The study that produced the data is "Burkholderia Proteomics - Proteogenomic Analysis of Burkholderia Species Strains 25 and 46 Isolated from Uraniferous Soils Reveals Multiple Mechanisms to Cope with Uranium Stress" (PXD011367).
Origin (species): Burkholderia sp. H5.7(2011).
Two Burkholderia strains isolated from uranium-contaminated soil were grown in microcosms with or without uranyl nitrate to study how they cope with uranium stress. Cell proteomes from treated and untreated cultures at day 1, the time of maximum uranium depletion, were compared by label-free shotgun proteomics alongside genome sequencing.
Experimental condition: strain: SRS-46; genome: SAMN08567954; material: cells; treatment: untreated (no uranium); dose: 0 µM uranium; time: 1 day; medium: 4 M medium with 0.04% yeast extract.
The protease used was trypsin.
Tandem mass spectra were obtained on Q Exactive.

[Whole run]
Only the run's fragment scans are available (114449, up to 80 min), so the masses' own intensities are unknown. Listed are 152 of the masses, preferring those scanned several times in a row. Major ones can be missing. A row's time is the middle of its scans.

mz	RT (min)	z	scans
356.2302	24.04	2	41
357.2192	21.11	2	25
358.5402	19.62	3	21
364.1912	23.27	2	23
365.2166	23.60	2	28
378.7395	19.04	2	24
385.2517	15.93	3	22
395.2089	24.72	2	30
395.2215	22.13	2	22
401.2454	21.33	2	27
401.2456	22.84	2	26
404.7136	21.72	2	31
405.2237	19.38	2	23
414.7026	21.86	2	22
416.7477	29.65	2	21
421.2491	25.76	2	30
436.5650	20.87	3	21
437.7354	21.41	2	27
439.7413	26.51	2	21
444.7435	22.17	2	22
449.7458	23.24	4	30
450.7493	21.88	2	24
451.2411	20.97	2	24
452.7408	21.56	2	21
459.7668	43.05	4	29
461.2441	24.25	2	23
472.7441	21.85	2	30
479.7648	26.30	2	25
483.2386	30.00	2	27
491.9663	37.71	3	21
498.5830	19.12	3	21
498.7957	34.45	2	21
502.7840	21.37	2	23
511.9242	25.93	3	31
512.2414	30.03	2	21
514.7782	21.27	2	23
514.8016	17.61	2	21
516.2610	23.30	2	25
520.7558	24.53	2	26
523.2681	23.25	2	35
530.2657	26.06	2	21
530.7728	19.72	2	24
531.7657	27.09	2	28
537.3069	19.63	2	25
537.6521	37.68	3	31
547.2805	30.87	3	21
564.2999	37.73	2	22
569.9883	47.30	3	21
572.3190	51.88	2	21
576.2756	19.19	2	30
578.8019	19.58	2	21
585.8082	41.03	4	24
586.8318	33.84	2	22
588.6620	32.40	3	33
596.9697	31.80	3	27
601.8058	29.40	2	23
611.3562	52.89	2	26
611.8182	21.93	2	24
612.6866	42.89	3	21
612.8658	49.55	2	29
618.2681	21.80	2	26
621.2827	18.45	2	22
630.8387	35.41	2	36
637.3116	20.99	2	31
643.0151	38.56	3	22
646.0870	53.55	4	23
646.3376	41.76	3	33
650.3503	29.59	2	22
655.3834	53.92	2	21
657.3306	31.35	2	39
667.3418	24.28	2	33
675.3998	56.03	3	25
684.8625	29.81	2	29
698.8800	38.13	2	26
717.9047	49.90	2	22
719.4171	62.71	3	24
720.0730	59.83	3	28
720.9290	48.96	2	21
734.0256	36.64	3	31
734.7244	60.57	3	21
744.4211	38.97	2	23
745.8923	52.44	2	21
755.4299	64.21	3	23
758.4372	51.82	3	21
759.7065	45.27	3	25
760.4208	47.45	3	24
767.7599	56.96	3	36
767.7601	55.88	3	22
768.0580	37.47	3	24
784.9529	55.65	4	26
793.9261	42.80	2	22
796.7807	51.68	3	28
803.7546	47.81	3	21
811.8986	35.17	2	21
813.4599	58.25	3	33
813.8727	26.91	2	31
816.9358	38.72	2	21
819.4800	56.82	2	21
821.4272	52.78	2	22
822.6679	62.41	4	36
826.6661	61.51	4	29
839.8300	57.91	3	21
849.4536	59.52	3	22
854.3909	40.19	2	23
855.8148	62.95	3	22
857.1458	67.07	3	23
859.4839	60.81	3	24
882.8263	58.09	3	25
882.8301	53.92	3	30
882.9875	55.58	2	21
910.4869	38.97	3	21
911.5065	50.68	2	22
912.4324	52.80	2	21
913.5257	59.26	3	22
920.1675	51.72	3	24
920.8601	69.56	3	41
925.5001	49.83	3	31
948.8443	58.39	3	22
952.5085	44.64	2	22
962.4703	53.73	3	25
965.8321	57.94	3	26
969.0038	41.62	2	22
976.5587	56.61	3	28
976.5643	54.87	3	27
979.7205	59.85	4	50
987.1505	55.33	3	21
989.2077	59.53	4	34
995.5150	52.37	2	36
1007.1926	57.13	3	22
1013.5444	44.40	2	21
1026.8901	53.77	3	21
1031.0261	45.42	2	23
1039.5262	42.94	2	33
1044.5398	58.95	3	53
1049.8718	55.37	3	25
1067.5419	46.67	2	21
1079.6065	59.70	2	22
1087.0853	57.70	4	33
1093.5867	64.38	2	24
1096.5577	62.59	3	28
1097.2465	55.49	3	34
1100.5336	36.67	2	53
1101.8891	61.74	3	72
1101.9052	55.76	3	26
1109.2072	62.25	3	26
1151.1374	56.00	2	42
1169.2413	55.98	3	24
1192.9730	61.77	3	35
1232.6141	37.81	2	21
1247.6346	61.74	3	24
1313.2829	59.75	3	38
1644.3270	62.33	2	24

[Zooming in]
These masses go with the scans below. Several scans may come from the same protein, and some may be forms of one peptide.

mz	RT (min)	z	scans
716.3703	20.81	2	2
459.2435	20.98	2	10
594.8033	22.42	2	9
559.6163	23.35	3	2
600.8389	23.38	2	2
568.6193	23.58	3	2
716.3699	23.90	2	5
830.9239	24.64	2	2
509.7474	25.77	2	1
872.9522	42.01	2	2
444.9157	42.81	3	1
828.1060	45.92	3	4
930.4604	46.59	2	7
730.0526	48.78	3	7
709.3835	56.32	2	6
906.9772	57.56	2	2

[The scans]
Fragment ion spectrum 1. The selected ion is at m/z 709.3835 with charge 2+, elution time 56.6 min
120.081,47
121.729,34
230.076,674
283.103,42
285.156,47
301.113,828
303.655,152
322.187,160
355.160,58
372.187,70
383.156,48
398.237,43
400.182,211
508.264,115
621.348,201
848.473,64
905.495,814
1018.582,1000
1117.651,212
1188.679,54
Candidate: no confident match

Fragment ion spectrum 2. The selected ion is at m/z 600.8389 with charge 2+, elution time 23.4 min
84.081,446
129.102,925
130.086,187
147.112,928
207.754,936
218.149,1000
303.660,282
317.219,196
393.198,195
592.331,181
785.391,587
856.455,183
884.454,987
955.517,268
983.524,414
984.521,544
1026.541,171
Candidate: unidentified

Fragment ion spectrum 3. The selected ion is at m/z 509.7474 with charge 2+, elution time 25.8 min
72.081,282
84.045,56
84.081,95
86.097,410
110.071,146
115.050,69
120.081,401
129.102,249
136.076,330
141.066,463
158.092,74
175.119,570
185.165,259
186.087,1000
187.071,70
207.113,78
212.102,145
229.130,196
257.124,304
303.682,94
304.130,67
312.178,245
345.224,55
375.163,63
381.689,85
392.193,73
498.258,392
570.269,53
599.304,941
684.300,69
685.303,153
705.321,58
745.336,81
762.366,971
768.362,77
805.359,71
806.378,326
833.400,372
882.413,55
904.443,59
Candidate: GGAAYTWHR, very high, 99%
Source protein: Autotransporter outer membrane beta-barrel domain-containing protein (WJ33_13665, A0A103RZR4, Burkholderia ubonensis)
Annotated peaks: 110.071 is immonium H, 115.050 is b_2, 136.076 is immonium Y, 158.092 is a_3, 175.119 is y_1, 186.087 is b_3, 229.130 is a_4, 257.124 is b_4, 312.178 is y_2, 381.689 is y_5++, 498.258 is y_3, 599.304 is y_4, 745.336 is y_5-NH3, 762.366 is y_5, 833.400 is y_6, 904.443 is y_7

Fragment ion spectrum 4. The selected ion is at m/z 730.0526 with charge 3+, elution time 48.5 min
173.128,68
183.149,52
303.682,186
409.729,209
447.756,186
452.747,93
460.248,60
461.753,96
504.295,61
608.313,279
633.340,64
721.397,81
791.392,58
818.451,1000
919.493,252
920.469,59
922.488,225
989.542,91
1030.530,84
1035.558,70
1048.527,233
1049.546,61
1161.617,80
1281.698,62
Candidate: none found

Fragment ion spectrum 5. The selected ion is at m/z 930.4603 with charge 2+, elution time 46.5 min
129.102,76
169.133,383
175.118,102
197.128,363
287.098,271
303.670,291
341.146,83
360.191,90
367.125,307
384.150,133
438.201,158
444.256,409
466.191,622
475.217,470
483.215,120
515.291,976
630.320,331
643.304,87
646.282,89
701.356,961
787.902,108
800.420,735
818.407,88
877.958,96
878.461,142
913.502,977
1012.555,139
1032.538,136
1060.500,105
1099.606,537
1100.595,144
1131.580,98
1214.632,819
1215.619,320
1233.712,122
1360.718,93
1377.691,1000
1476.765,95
Candidate: DGNPVYDSVLVADAPTAR, very high, 99%
Source protein: Autotransporter outer membrane beta-barrel domain-containing protein (WJ33_13665, A0A103RZR4, Burkholderia ubonensis)
Annotated peaks: 169.133 is int PV-CO, 175.118 is y_1, 197.128 is int PV, 287.098 is b_3, 360.191 is int PVY, 367.125 is b_4-NH3, 384.150 is b_4, 444.256 is y_4, 466.191 is b_5-NH3, 475.217 is int PVYD, 483.215 is b_5, 515.291 is y_5, 630.320 is y_6, 646.282 is b_6, 701.356 is y_7, 800.420 is y_8, 913.502 is y_9, 1060.500 is b_10, 1099.606 is y_11, 1214.632 is y_12, 1377.691 is y_13, 1476.765 is y_14

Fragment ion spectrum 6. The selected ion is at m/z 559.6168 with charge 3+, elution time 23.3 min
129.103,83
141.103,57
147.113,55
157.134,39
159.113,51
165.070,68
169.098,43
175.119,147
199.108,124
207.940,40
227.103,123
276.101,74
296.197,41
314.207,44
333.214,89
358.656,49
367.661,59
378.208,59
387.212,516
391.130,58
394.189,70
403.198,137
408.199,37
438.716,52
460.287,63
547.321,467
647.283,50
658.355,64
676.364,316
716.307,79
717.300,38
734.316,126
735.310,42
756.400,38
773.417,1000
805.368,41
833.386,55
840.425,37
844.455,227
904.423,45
Candidate: M[Oxidation]QDKQSVAPESTALR, very high, 99%
Source protein: S-adenosyl-L-methionine-dependent methyltransferase (BGV66_32995, A0ABD6PTY5, Burkholderia ubonensis)
Annotated peaks: 141.103 is int AP-CO, 169.098 is int AP, 175.119 is y_1, 199.108 is int PE-CO, 227.103 is int PE, 276.101 is b_2, 358.656 is b_6-H2O++, 367.661 is b_6++, 378.208 is y_7-H2O++, 387.212 is y_7++, 391.130 is b_3, 460.287 is y_4, 547.321 is y_5, 647.283 is b_5, 658.355 is y_6-H2O, 676.364 is y_6, 716.307 is b_6-H2O, 734.316 is b_6, 773.417 is y_7, 833.386 is b_7, 840.425 is b_8-CH4SO, 844.455 is y_8, 904.423 is b_8

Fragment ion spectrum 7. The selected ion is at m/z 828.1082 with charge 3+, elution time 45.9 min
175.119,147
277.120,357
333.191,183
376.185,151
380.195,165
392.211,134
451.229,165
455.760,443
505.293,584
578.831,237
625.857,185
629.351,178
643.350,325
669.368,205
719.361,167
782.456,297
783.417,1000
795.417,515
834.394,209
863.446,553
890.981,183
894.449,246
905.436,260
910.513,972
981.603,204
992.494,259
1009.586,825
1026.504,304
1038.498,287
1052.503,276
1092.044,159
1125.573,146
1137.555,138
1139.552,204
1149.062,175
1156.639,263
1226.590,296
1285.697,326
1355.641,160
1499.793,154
Candidate: RPGLASRLQ[Deamidated]VFEVDQPGPQAWK at M+2, very low, 35%; else RPGLASRLQVFEVDQPGPQAWK at M+3, very low, 25%; else another sequence or form, low, 40%
The 1 Da shift has two readings: isotope or deamidation.
Source protein: S-adenosyl-L-methionine-dependent methyltransferase (BGV66_32995, A0ABD6PTY5, Burkholderia ubonensis), if the peptide is right
Annotated peaks, taking the likeliest candidate: 333.191 is y_2, 392.211 is y_7++, 629.351 is y_5, 669.368 is b_12-H2O++, 783.417 is y_7, 894.449 is y_8-NH3, 1026.504 is y_9, 1125.573 is y_10

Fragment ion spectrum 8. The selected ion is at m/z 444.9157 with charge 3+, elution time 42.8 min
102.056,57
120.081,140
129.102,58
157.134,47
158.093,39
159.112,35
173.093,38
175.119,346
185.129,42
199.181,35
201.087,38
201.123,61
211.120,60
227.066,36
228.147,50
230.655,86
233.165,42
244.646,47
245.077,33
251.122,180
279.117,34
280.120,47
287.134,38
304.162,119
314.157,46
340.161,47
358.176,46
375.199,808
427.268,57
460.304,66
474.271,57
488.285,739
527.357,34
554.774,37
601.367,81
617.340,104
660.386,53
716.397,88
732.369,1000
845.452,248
Candidate: none found

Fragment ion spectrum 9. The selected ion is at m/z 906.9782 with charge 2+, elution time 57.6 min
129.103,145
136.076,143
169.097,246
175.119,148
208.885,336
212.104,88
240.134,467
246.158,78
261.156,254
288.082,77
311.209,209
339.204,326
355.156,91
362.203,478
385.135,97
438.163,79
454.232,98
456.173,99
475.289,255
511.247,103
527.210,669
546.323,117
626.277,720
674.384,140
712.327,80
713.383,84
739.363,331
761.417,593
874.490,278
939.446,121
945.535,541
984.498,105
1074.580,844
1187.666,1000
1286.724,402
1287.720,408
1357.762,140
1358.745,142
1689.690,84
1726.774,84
Candidate: GDDPAAVLEALSQALTNK, very high, 99%
Source protein: Glutamyl-tRNA reductase (hemA, A0A0J5WDY4, Burkholderia cepacia)
Annotated peaks: 129.103 is y_1-H2O, 169.097 is int PA, 240.134 is int PAA, 261.156 is y_2, 288.082 is b_3, 339.204 is int PAAV, 362.203 is y_3, 385.135 is b_4, 438.163 is b_5-H2O, 456.173 is b_5, 475.289 is y_4, 527.210 is b_6, 546.323 is y_5, 626.277 is b_7, 674.384 is y_6, 739.363 is b_8, 761.417 is y_7, 874.490 is y_8, 939.446 is b_10, 945.535 is y_9, 1074.580 is y_10, 1187.666 is y_11, 1286.724 is y_12, 1287.720 is y_12 isotope, 1357.762 is y_13

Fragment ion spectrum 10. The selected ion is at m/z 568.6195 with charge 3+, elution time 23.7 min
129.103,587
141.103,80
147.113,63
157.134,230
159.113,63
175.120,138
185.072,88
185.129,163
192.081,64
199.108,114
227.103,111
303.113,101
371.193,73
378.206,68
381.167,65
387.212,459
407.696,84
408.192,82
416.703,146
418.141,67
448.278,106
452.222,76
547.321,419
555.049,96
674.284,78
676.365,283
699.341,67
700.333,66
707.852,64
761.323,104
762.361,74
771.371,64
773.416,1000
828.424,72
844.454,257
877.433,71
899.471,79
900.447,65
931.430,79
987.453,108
Against scan 6, the neutral mass is about 27.01 Da heavier. The peaks in common include scan 6's y_1, y_5, y_6, y_7, y_7++ and y_8. Shifted by that mass, divided by the ion's charge: that scan's b_2 to 303.113, b_3 to 418.141, b_6 to 761.323, b_6++ to 381.167, b_8 to 931.430.
Candidate: [Carbamyl]-MQDKQSVAPESTALR, high, 85%; else another sequence or form, very low, 15%
Source protein: S-adenosyl-L-methionine-dependent methyltransferase (BGV66_32995, A0ABD6PTY5, Burkholderia ubonensis)
Annotated peaks: 157.134 is int AL-CO, 175.120 is y_1, 185.129 is int AL, 199.108 is int PE-CO, 227.103 is int PE, 303.113 is b_2, 378.206 is y_7-H2O++, 381.167 is b_6++, 387.212 is y_7++, 418.141 is b_3, 547.321 is y_5, 676.365 is y_6, 761.323 is b_6, 773.416 is y_7, 844.454 is y_8, 931.430 is b_8

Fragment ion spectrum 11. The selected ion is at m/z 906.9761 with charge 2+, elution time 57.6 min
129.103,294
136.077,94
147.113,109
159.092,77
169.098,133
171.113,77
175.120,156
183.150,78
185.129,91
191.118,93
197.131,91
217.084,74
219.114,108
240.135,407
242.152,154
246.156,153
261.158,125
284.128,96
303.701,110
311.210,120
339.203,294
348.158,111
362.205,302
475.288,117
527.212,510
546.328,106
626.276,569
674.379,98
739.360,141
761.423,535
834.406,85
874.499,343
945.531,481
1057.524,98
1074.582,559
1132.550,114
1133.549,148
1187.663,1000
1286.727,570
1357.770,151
Same precursor as scan 9 and at about the same time. Recurring here: that scan's y_6, y_7, y_8, y_9, y_10, y_11, y_12 and y_13.
Candidate: GDDPAAVLEALSQALTNK, very high, 99%
Source protein: Glutamyl-tRNA reductase (hemA, A0A0J5WDY4, Burkholderia cepacia)
Annotated peaks: 129.103 is y_1-H2O, 147.113 is y_1, 169.098 is int PA, 171.113 is int AV, 185.129 is int AL, 240.135 is int PAA, 242.152 is int AAV, 261.158 is y_2, 339.203 is int PAAV, 362.205 is y_3, 475.288 is y_4, 527.212 is b_6, 546.328 is y_5, 626.276 is b_7, 674.379 is y_6, 739.360 is b_8, 761.423 is y_7, 874.499 is y_8, 945.531 is y_9, 1074.582 is y_10, 1187.663 is y_11, 1286.727 is y_12, 1357.770 is y_13

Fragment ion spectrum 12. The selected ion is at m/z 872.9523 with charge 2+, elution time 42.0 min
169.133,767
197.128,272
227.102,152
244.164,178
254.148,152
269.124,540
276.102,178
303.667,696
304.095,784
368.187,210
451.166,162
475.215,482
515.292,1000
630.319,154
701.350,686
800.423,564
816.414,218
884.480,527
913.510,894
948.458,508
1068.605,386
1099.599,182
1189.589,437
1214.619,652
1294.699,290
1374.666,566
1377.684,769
Compared with scan 5, this peptide measures about 115.02 Da lighter. Shared peaks include that scan's y_5, y_6, y_7, y_8, y_9, y_11, y_12 and y_13.
Candidate: GNPVYDSVLVADAPTAR, very high, 99%
Source protein: Autotransporter outer membrane beta-barrel domain-containing protein (WJ33_13665, A0A103RZR4, Burkholderia ubonensis)
Annotated peaks: 169.133 is int PV-CO, 197.128 is int PV, 269.124 is b_3, 368.187 is b_4, 475.215 is int PVYD, 515.292 is y_5, 630.319 is y_6, 701.350 is y_7, 800.423 is y_8, 913.510 is y_9, 1099.599 is y_11, 1214.619 is y_12, 1377.684 is y_13

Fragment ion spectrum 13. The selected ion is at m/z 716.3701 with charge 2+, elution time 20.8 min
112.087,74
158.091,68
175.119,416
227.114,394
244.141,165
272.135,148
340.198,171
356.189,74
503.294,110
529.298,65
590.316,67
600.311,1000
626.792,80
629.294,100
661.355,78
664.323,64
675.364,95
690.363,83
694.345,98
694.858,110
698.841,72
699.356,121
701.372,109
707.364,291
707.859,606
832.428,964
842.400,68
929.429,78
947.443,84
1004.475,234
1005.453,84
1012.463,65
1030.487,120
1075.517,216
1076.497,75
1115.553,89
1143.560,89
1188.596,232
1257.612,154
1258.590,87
Candidate: SRLAGDGNASTINR, very high, 99%
Source protein: Autotransporter outer membrane beta-barrel domain-containing protein (WJ33_13665, A0A103RZR4, Burkholderia ubonensis)
Annotated peaks: 112.087 is immonium R-NH3, 158.091 is y_1-NH3, 175.119 is y_1, 227.114 is b_2-NH3, 244.141 is b_2, 272.135 is y_2-NH3, 340.198 is b_3-NH3, 503.294 is y_4, 590.316 is y_5, 600.311 is b_6, 661.355 is y_6, 707.364 is p-H2O++, 707.859 is p-NH3++, 832.428 is y_8, 842.400 is b_9, 929.429 is b_10, 947.443 is y_9, 1004.475 is y_10, 1012.463 is b_11-H2O, 1030.487 is b_11, 1075.517 is y_11, 1143.560 is b_12, 1188.596 is y_12, 1257.612 is b_13

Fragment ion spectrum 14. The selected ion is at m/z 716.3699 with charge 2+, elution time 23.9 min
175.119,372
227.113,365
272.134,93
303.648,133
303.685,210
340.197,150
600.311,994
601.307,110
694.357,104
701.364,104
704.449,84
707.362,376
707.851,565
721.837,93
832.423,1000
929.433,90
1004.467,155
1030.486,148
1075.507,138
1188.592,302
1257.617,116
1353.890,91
Same precursor as scan 13, but 3 min later. Shared peaks include scan 13's b_10, b_11, b_13, y_1, y_8, y_10, y_11 and y_12.
Candidate: SRLAGDGNASTINR, very high, 99%
Source protein: Autotransporter outer membrane beta-barrel domain-containing protein (WJ33_13665, A0A103RZR4, Burkholderia ubonensis)
Annotated peaks: 175.119 is y_1, 227.113 is b_2-NH3, 272.134 is y_2-NH3, 340.197 is b_3-NH3, 600.311 is b_6, 707.362 is p-H2O++, 707.851 is p-NH3++, 832.423 is y_8, 929.433 is b_10, 1004.467 is y_10, 1030.486 is b_11, 1075.507 is y_11, 1188.592 is y_12, 1257.617 is b_13

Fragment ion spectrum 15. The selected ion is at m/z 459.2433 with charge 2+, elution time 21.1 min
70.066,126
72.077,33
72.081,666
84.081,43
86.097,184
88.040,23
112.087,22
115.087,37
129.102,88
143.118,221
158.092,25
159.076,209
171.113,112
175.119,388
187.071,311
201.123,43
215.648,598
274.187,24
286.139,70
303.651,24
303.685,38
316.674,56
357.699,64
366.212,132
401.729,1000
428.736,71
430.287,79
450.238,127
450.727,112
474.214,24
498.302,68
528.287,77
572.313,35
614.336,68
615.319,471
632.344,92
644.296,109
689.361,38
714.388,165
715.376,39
Candidate: DAVSDRVR, very high, 99%
Source protein: Autotransporter outer membrane beta-barrel domain-containing protein (WJ33_13665, A0A103RZR4, Burkholderia ubonensis)
Annotated peaks: 72.081 is immonium V, 88.040 is a_1, 112.087 is immonium R-NH3, 143.118 is int AV-CO, 158.092 is y_1-NH3, 159.076 is a_2, 171.113 is int AV, 175.119 is y_1, 187.071 is b_2, 274.187 is y_2, 286.139 is b_3, 316.674 is y_5++, 357.699 is y_6-NH3++, 366.212 is y_6++, 401.729 is y_7++, 430.287 is y_3, 450.238 is p-H2O++, 450.727 is p-NH3++, 528.287 is y_4-NH3, 614.336 is y_5-H2O, 615.319 is y_5-NH3, 632.344 is y_5, 644.296 is b_6, 714.388 is y_6-NH3

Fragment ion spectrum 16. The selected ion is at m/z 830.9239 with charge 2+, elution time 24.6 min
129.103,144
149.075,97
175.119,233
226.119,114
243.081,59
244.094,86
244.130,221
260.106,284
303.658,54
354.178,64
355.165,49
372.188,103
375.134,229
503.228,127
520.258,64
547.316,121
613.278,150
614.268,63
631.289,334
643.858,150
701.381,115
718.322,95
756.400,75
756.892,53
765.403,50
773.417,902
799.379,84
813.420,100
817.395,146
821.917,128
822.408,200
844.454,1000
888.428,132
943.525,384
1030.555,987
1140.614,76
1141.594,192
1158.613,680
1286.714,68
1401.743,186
Relative to scan 6, this peptide measures about 16.00 Da lighter. Recurring here: that scan's y_1, y_5, y_7 and y_8. Shifted by that mass: that scan's b_2 to 260.106, b_3 to 375.134, b_5 to 631.289, b_6 to 718.322, b_7 to 817.395.
Candidate: MQDKQSVAPESTALR, very high, 99%
Source protein: S-adenosyl-L-methionine-dependent methyltransferase (BGV66_32995, A0ABD6PTY5, Burkholderia ubonensis)
Annotated peaks: 175.119 is y_1, 243.081 is b_2-NH3, 244.094 is int QD, 244.130 is int DK, 260.106 is b_2, 372.188 is int QDK, 375.134 is b_3, 503.228 is b_4, 547.316 is y_5, 613.278 is b_5-H2O, 614.268 is b_5-NH3, 631.289 is b_5, 643.858 is y_12++, 718.322 is b_6, 756.892 is y_14-NH3++, 765.403 is y_14++, 773.417 is y_7, 799.379 is b_7-H2O, 817.395 is b_7, 821.917 is p-H2O++, 822.408 is p-NH3++, 844.454 is y_8, 888.428 is b_8, 943.525 is y_9, 1030.555 is y_10, 1140.614 is y_11-H2O, 1141.594 is y_11-NH3, 1158.613 is y_11, 1286.714 is y_12, 1401.743 is y_13

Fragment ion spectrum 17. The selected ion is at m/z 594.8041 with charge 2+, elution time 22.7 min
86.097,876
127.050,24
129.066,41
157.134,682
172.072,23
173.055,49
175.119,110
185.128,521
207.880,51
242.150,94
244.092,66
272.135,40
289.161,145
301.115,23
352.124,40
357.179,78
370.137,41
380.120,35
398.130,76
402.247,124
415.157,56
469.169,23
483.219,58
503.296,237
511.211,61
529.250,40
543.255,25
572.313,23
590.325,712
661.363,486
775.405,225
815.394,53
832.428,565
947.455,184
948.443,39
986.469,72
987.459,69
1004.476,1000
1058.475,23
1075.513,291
Compared with scan 14, this peptide measures about 243.13 Da lighter. Shared peaks include that scan's y_1, y_8, y_10 and y_11. Moved by the same mass: that scan's b_6 to 357.179 (b_4 here).
Candidate: LAGDGNASTINR, very high, 99%
Source protein: Autotransporter outer membrane beta-barrel domain-containing protein (WJ33_13665, A0A103RZR4, Burkholderia ubonensis)
Annotated peaks: 86.097 is immonium L/I, 129.066 is int AG, 157.134 is a_2, 172.072 is int GN, 173.055 is int GD, 175.119 is y_1, 185.128 is b_2, 242.150 is b_3, 244.092 is int AGD, 272.135 is y_2-NH3, 289.161 is y_2, 301.115 is int AGDG, 357.179 is b_4, 402.247 is y_3, 503.296 is y_4, 511.211 is b_6-NH3, 529.250 is y_11-H2O++, 572.313 is y_5-H2O, 590.325 is y_5, 661.363 is y_6, 775.405 is y_7, 815.394 is y_8-NH3, 832.428 is y_8, 947.455 is y_9, 986.469 is y_10-H2O, 987.459 is y_10-NH3, 1004.476 is y_10, 1075.513 is y_11

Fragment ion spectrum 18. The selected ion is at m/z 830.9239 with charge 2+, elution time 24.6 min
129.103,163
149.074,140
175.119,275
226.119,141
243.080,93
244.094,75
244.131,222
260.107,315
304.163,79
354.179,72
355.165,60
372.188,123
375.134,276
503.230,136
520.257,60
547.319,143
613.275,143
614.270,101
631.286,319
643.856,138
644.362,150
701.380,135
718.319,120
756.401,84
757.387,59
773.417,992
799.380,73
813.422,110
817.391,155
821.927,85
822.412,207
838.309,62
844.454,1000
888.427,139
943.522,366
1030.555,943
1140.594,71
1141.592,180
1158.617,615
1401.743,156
The same precursor as scan 16 and at about the same time. The peaks in common include that scan's y_5, y_7, y_8, y_9, y_10, y_11, y_12++ and y_13.
Candidate: MQDKQSVAPESTALR, very high, 99%
Source protein: S-adenosyl-L-methionine-dependent methyltransferase (BGV66_32995, A0ABD6PTY5, Burkholderia ubonensis)
Annotated peaks: 175.119 is y_1, 243.080 is b_2-NH3, 244.094 is int QD, 244.131 is int DK, 260.107 is b_2, 372.188 is int QDK, 375.134 is b_3, 503.230 is b_4, 547.319 is y_5, 613.275 is b_5-H2O, 631.286 is b_5, 643.856 is y_12++, 644.362 is y_12++ isotope, 701.380 is y_13++, 718.319 is b_6, 773.417 is y_7, 799.380 is b_7-H2O, 817.391 is b_7, 822.412 is p-NH3++, 844.454 is y_8, 888.427 is b_8, 943.522 is y_9, 1030.555 is y_10, 1140.594 is y_11-H2O, 1141.592 is y_11-NH3, 1158.617 is y_11, 1401.743 is y_13

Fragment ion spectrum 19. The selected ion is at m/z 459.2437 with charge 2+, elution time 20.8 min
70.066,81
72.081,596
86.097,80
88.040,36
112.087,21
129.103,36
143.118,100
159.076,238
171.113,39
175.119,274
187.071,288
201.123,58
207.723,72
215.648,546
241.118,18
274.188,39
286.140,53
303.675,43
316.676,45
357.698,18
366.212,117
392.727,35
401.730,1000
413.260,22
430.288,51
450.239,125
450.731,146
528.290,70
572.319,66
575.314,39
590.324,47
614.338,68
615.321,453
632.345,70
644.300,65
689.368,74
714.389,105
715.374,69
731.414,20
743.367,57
The same precursor as scan 15 and at about the same time. The peaks in common include scan 15's b_6, y_1, y_2, y_3, y_5, y_5++, y_6++ and y_7++.
Candidate: DAVSDRVR, very high, 99%
Source protein: Autotransporter outer membrane beta-barrel domain-containing protein (WJ33_13665, A0A103RZR4, Burkholderia ubonensis)
Annotated peaks: 72.081 is immonium V, 88.040 is a_1, 112.087 is immonium R-NH3, 143.118 is int AV-CO, 159.076 is a_2, 171.113 is int AV, 175.119 is y_1, 187.071 is b_2, 274.188 is y_2, 286.140 is b_3, 316.676 is y_5++, 357.698 is y_6-NH3++, 366.212 is y_6++, 392.727 is y_7-H2O++, 401.730 is y_7++, 413.260 is y_3-NH3, 430.288 is y_3, 450.239 is p-H2O++, 450.731 is p-NH3++, 528.290 is y_4-NH3, 614.338 is y_5-H2O, 615.321 is y_5-NH3, 632.345 is y_5, 644.300 is b_6, 714.389 is y_6-NH3, 715.374 is a_7, 731.414 is y_6, 743.367 is b_7

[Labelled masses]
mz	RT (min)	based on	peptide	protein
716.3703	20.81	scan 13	SRLAGDGNASTINR	Autotransporter outer membrane beta-barrel domain-containing protein (A0A103RZR4)
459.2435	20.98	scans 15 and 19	DAVSDRVR	Autotransporter outer membrane beta-barrel domain-containing protein (A0A103RZR4)
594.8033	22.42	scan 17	LAGDGNASTINR	Autotransporter outer membrane beta-barrel domain-containing protein (A0A103RZR4)
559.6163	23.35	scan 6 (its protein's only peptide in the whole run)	M[Oxidation]QDKQSVAPESTALR	S-adenosyl-L-methionine-dependent methyltransferase (A0ABD6PTY5) (rests on one peptide)
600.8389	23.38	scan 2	not assigned	-
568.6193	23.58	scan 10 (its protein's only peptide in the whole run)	[Carbamyl]-MQDKQSVAPESTALR	S-adenosyl-L-methionine-dependent methyltransferase (A0ABD6PTY5) (rests on one peptide)
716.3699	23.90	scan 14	SRLAGDGNASTINR	Autotransporter outer membrane beta-barrel domain-containing protein (A0A103RZR4)
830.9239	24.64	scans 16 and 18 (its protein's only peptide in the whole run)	MQDKQSVAPESTALR	S-adenosyl-L-methionine-dependent methyltransferase (A0ABD6PTY5) (rests on one peptide)
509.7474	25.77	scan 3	GGAAYTWHR	Autotransporter outer membrane beta-barrel domain-containing protein (A0A103RZR4)
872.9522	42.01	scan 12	GNPVYDSVLVADAPTAR	Autotransporter outer membrane beta-barrel domain-containing protein (A0A103RZR4)
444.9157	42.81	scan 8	not assigned	-
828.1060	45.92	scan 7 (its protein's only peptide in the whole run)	RPGLASRLQ[Deamidated]VFEVDQPGPQAWK at M+2 (only a guess)	S-adenosyl-L-methionine-dependent methyltransferase (A0ABD6PTY5), if the peptide is right (rests on one peptide)
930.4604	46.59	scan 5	DGNPVYDSVLVADAPTAR	Autotransporter outer membrane beta-barrel domain-containing protein (A0A103RZR4)
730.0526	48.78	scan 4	not assigned	-
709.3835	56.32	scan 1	not assigned	-
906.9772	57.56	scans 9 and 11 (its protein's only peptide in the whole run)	GDDPAAVLEALSQALTNK	hemA (rests on one peptide)

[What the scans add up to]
- Scans 3, 5, 12, 13, 14, 15, 17 and 19: 6 peptides of Autotransporter outer membrane beta-barrel domain-containing protein (WJ33_13665, A0A103RZR4, Burkholderia ubonensis). These scans cover residues 1491-1508, 1535-1542, 1607-1620 and 1680-1688 of its 1868 residues.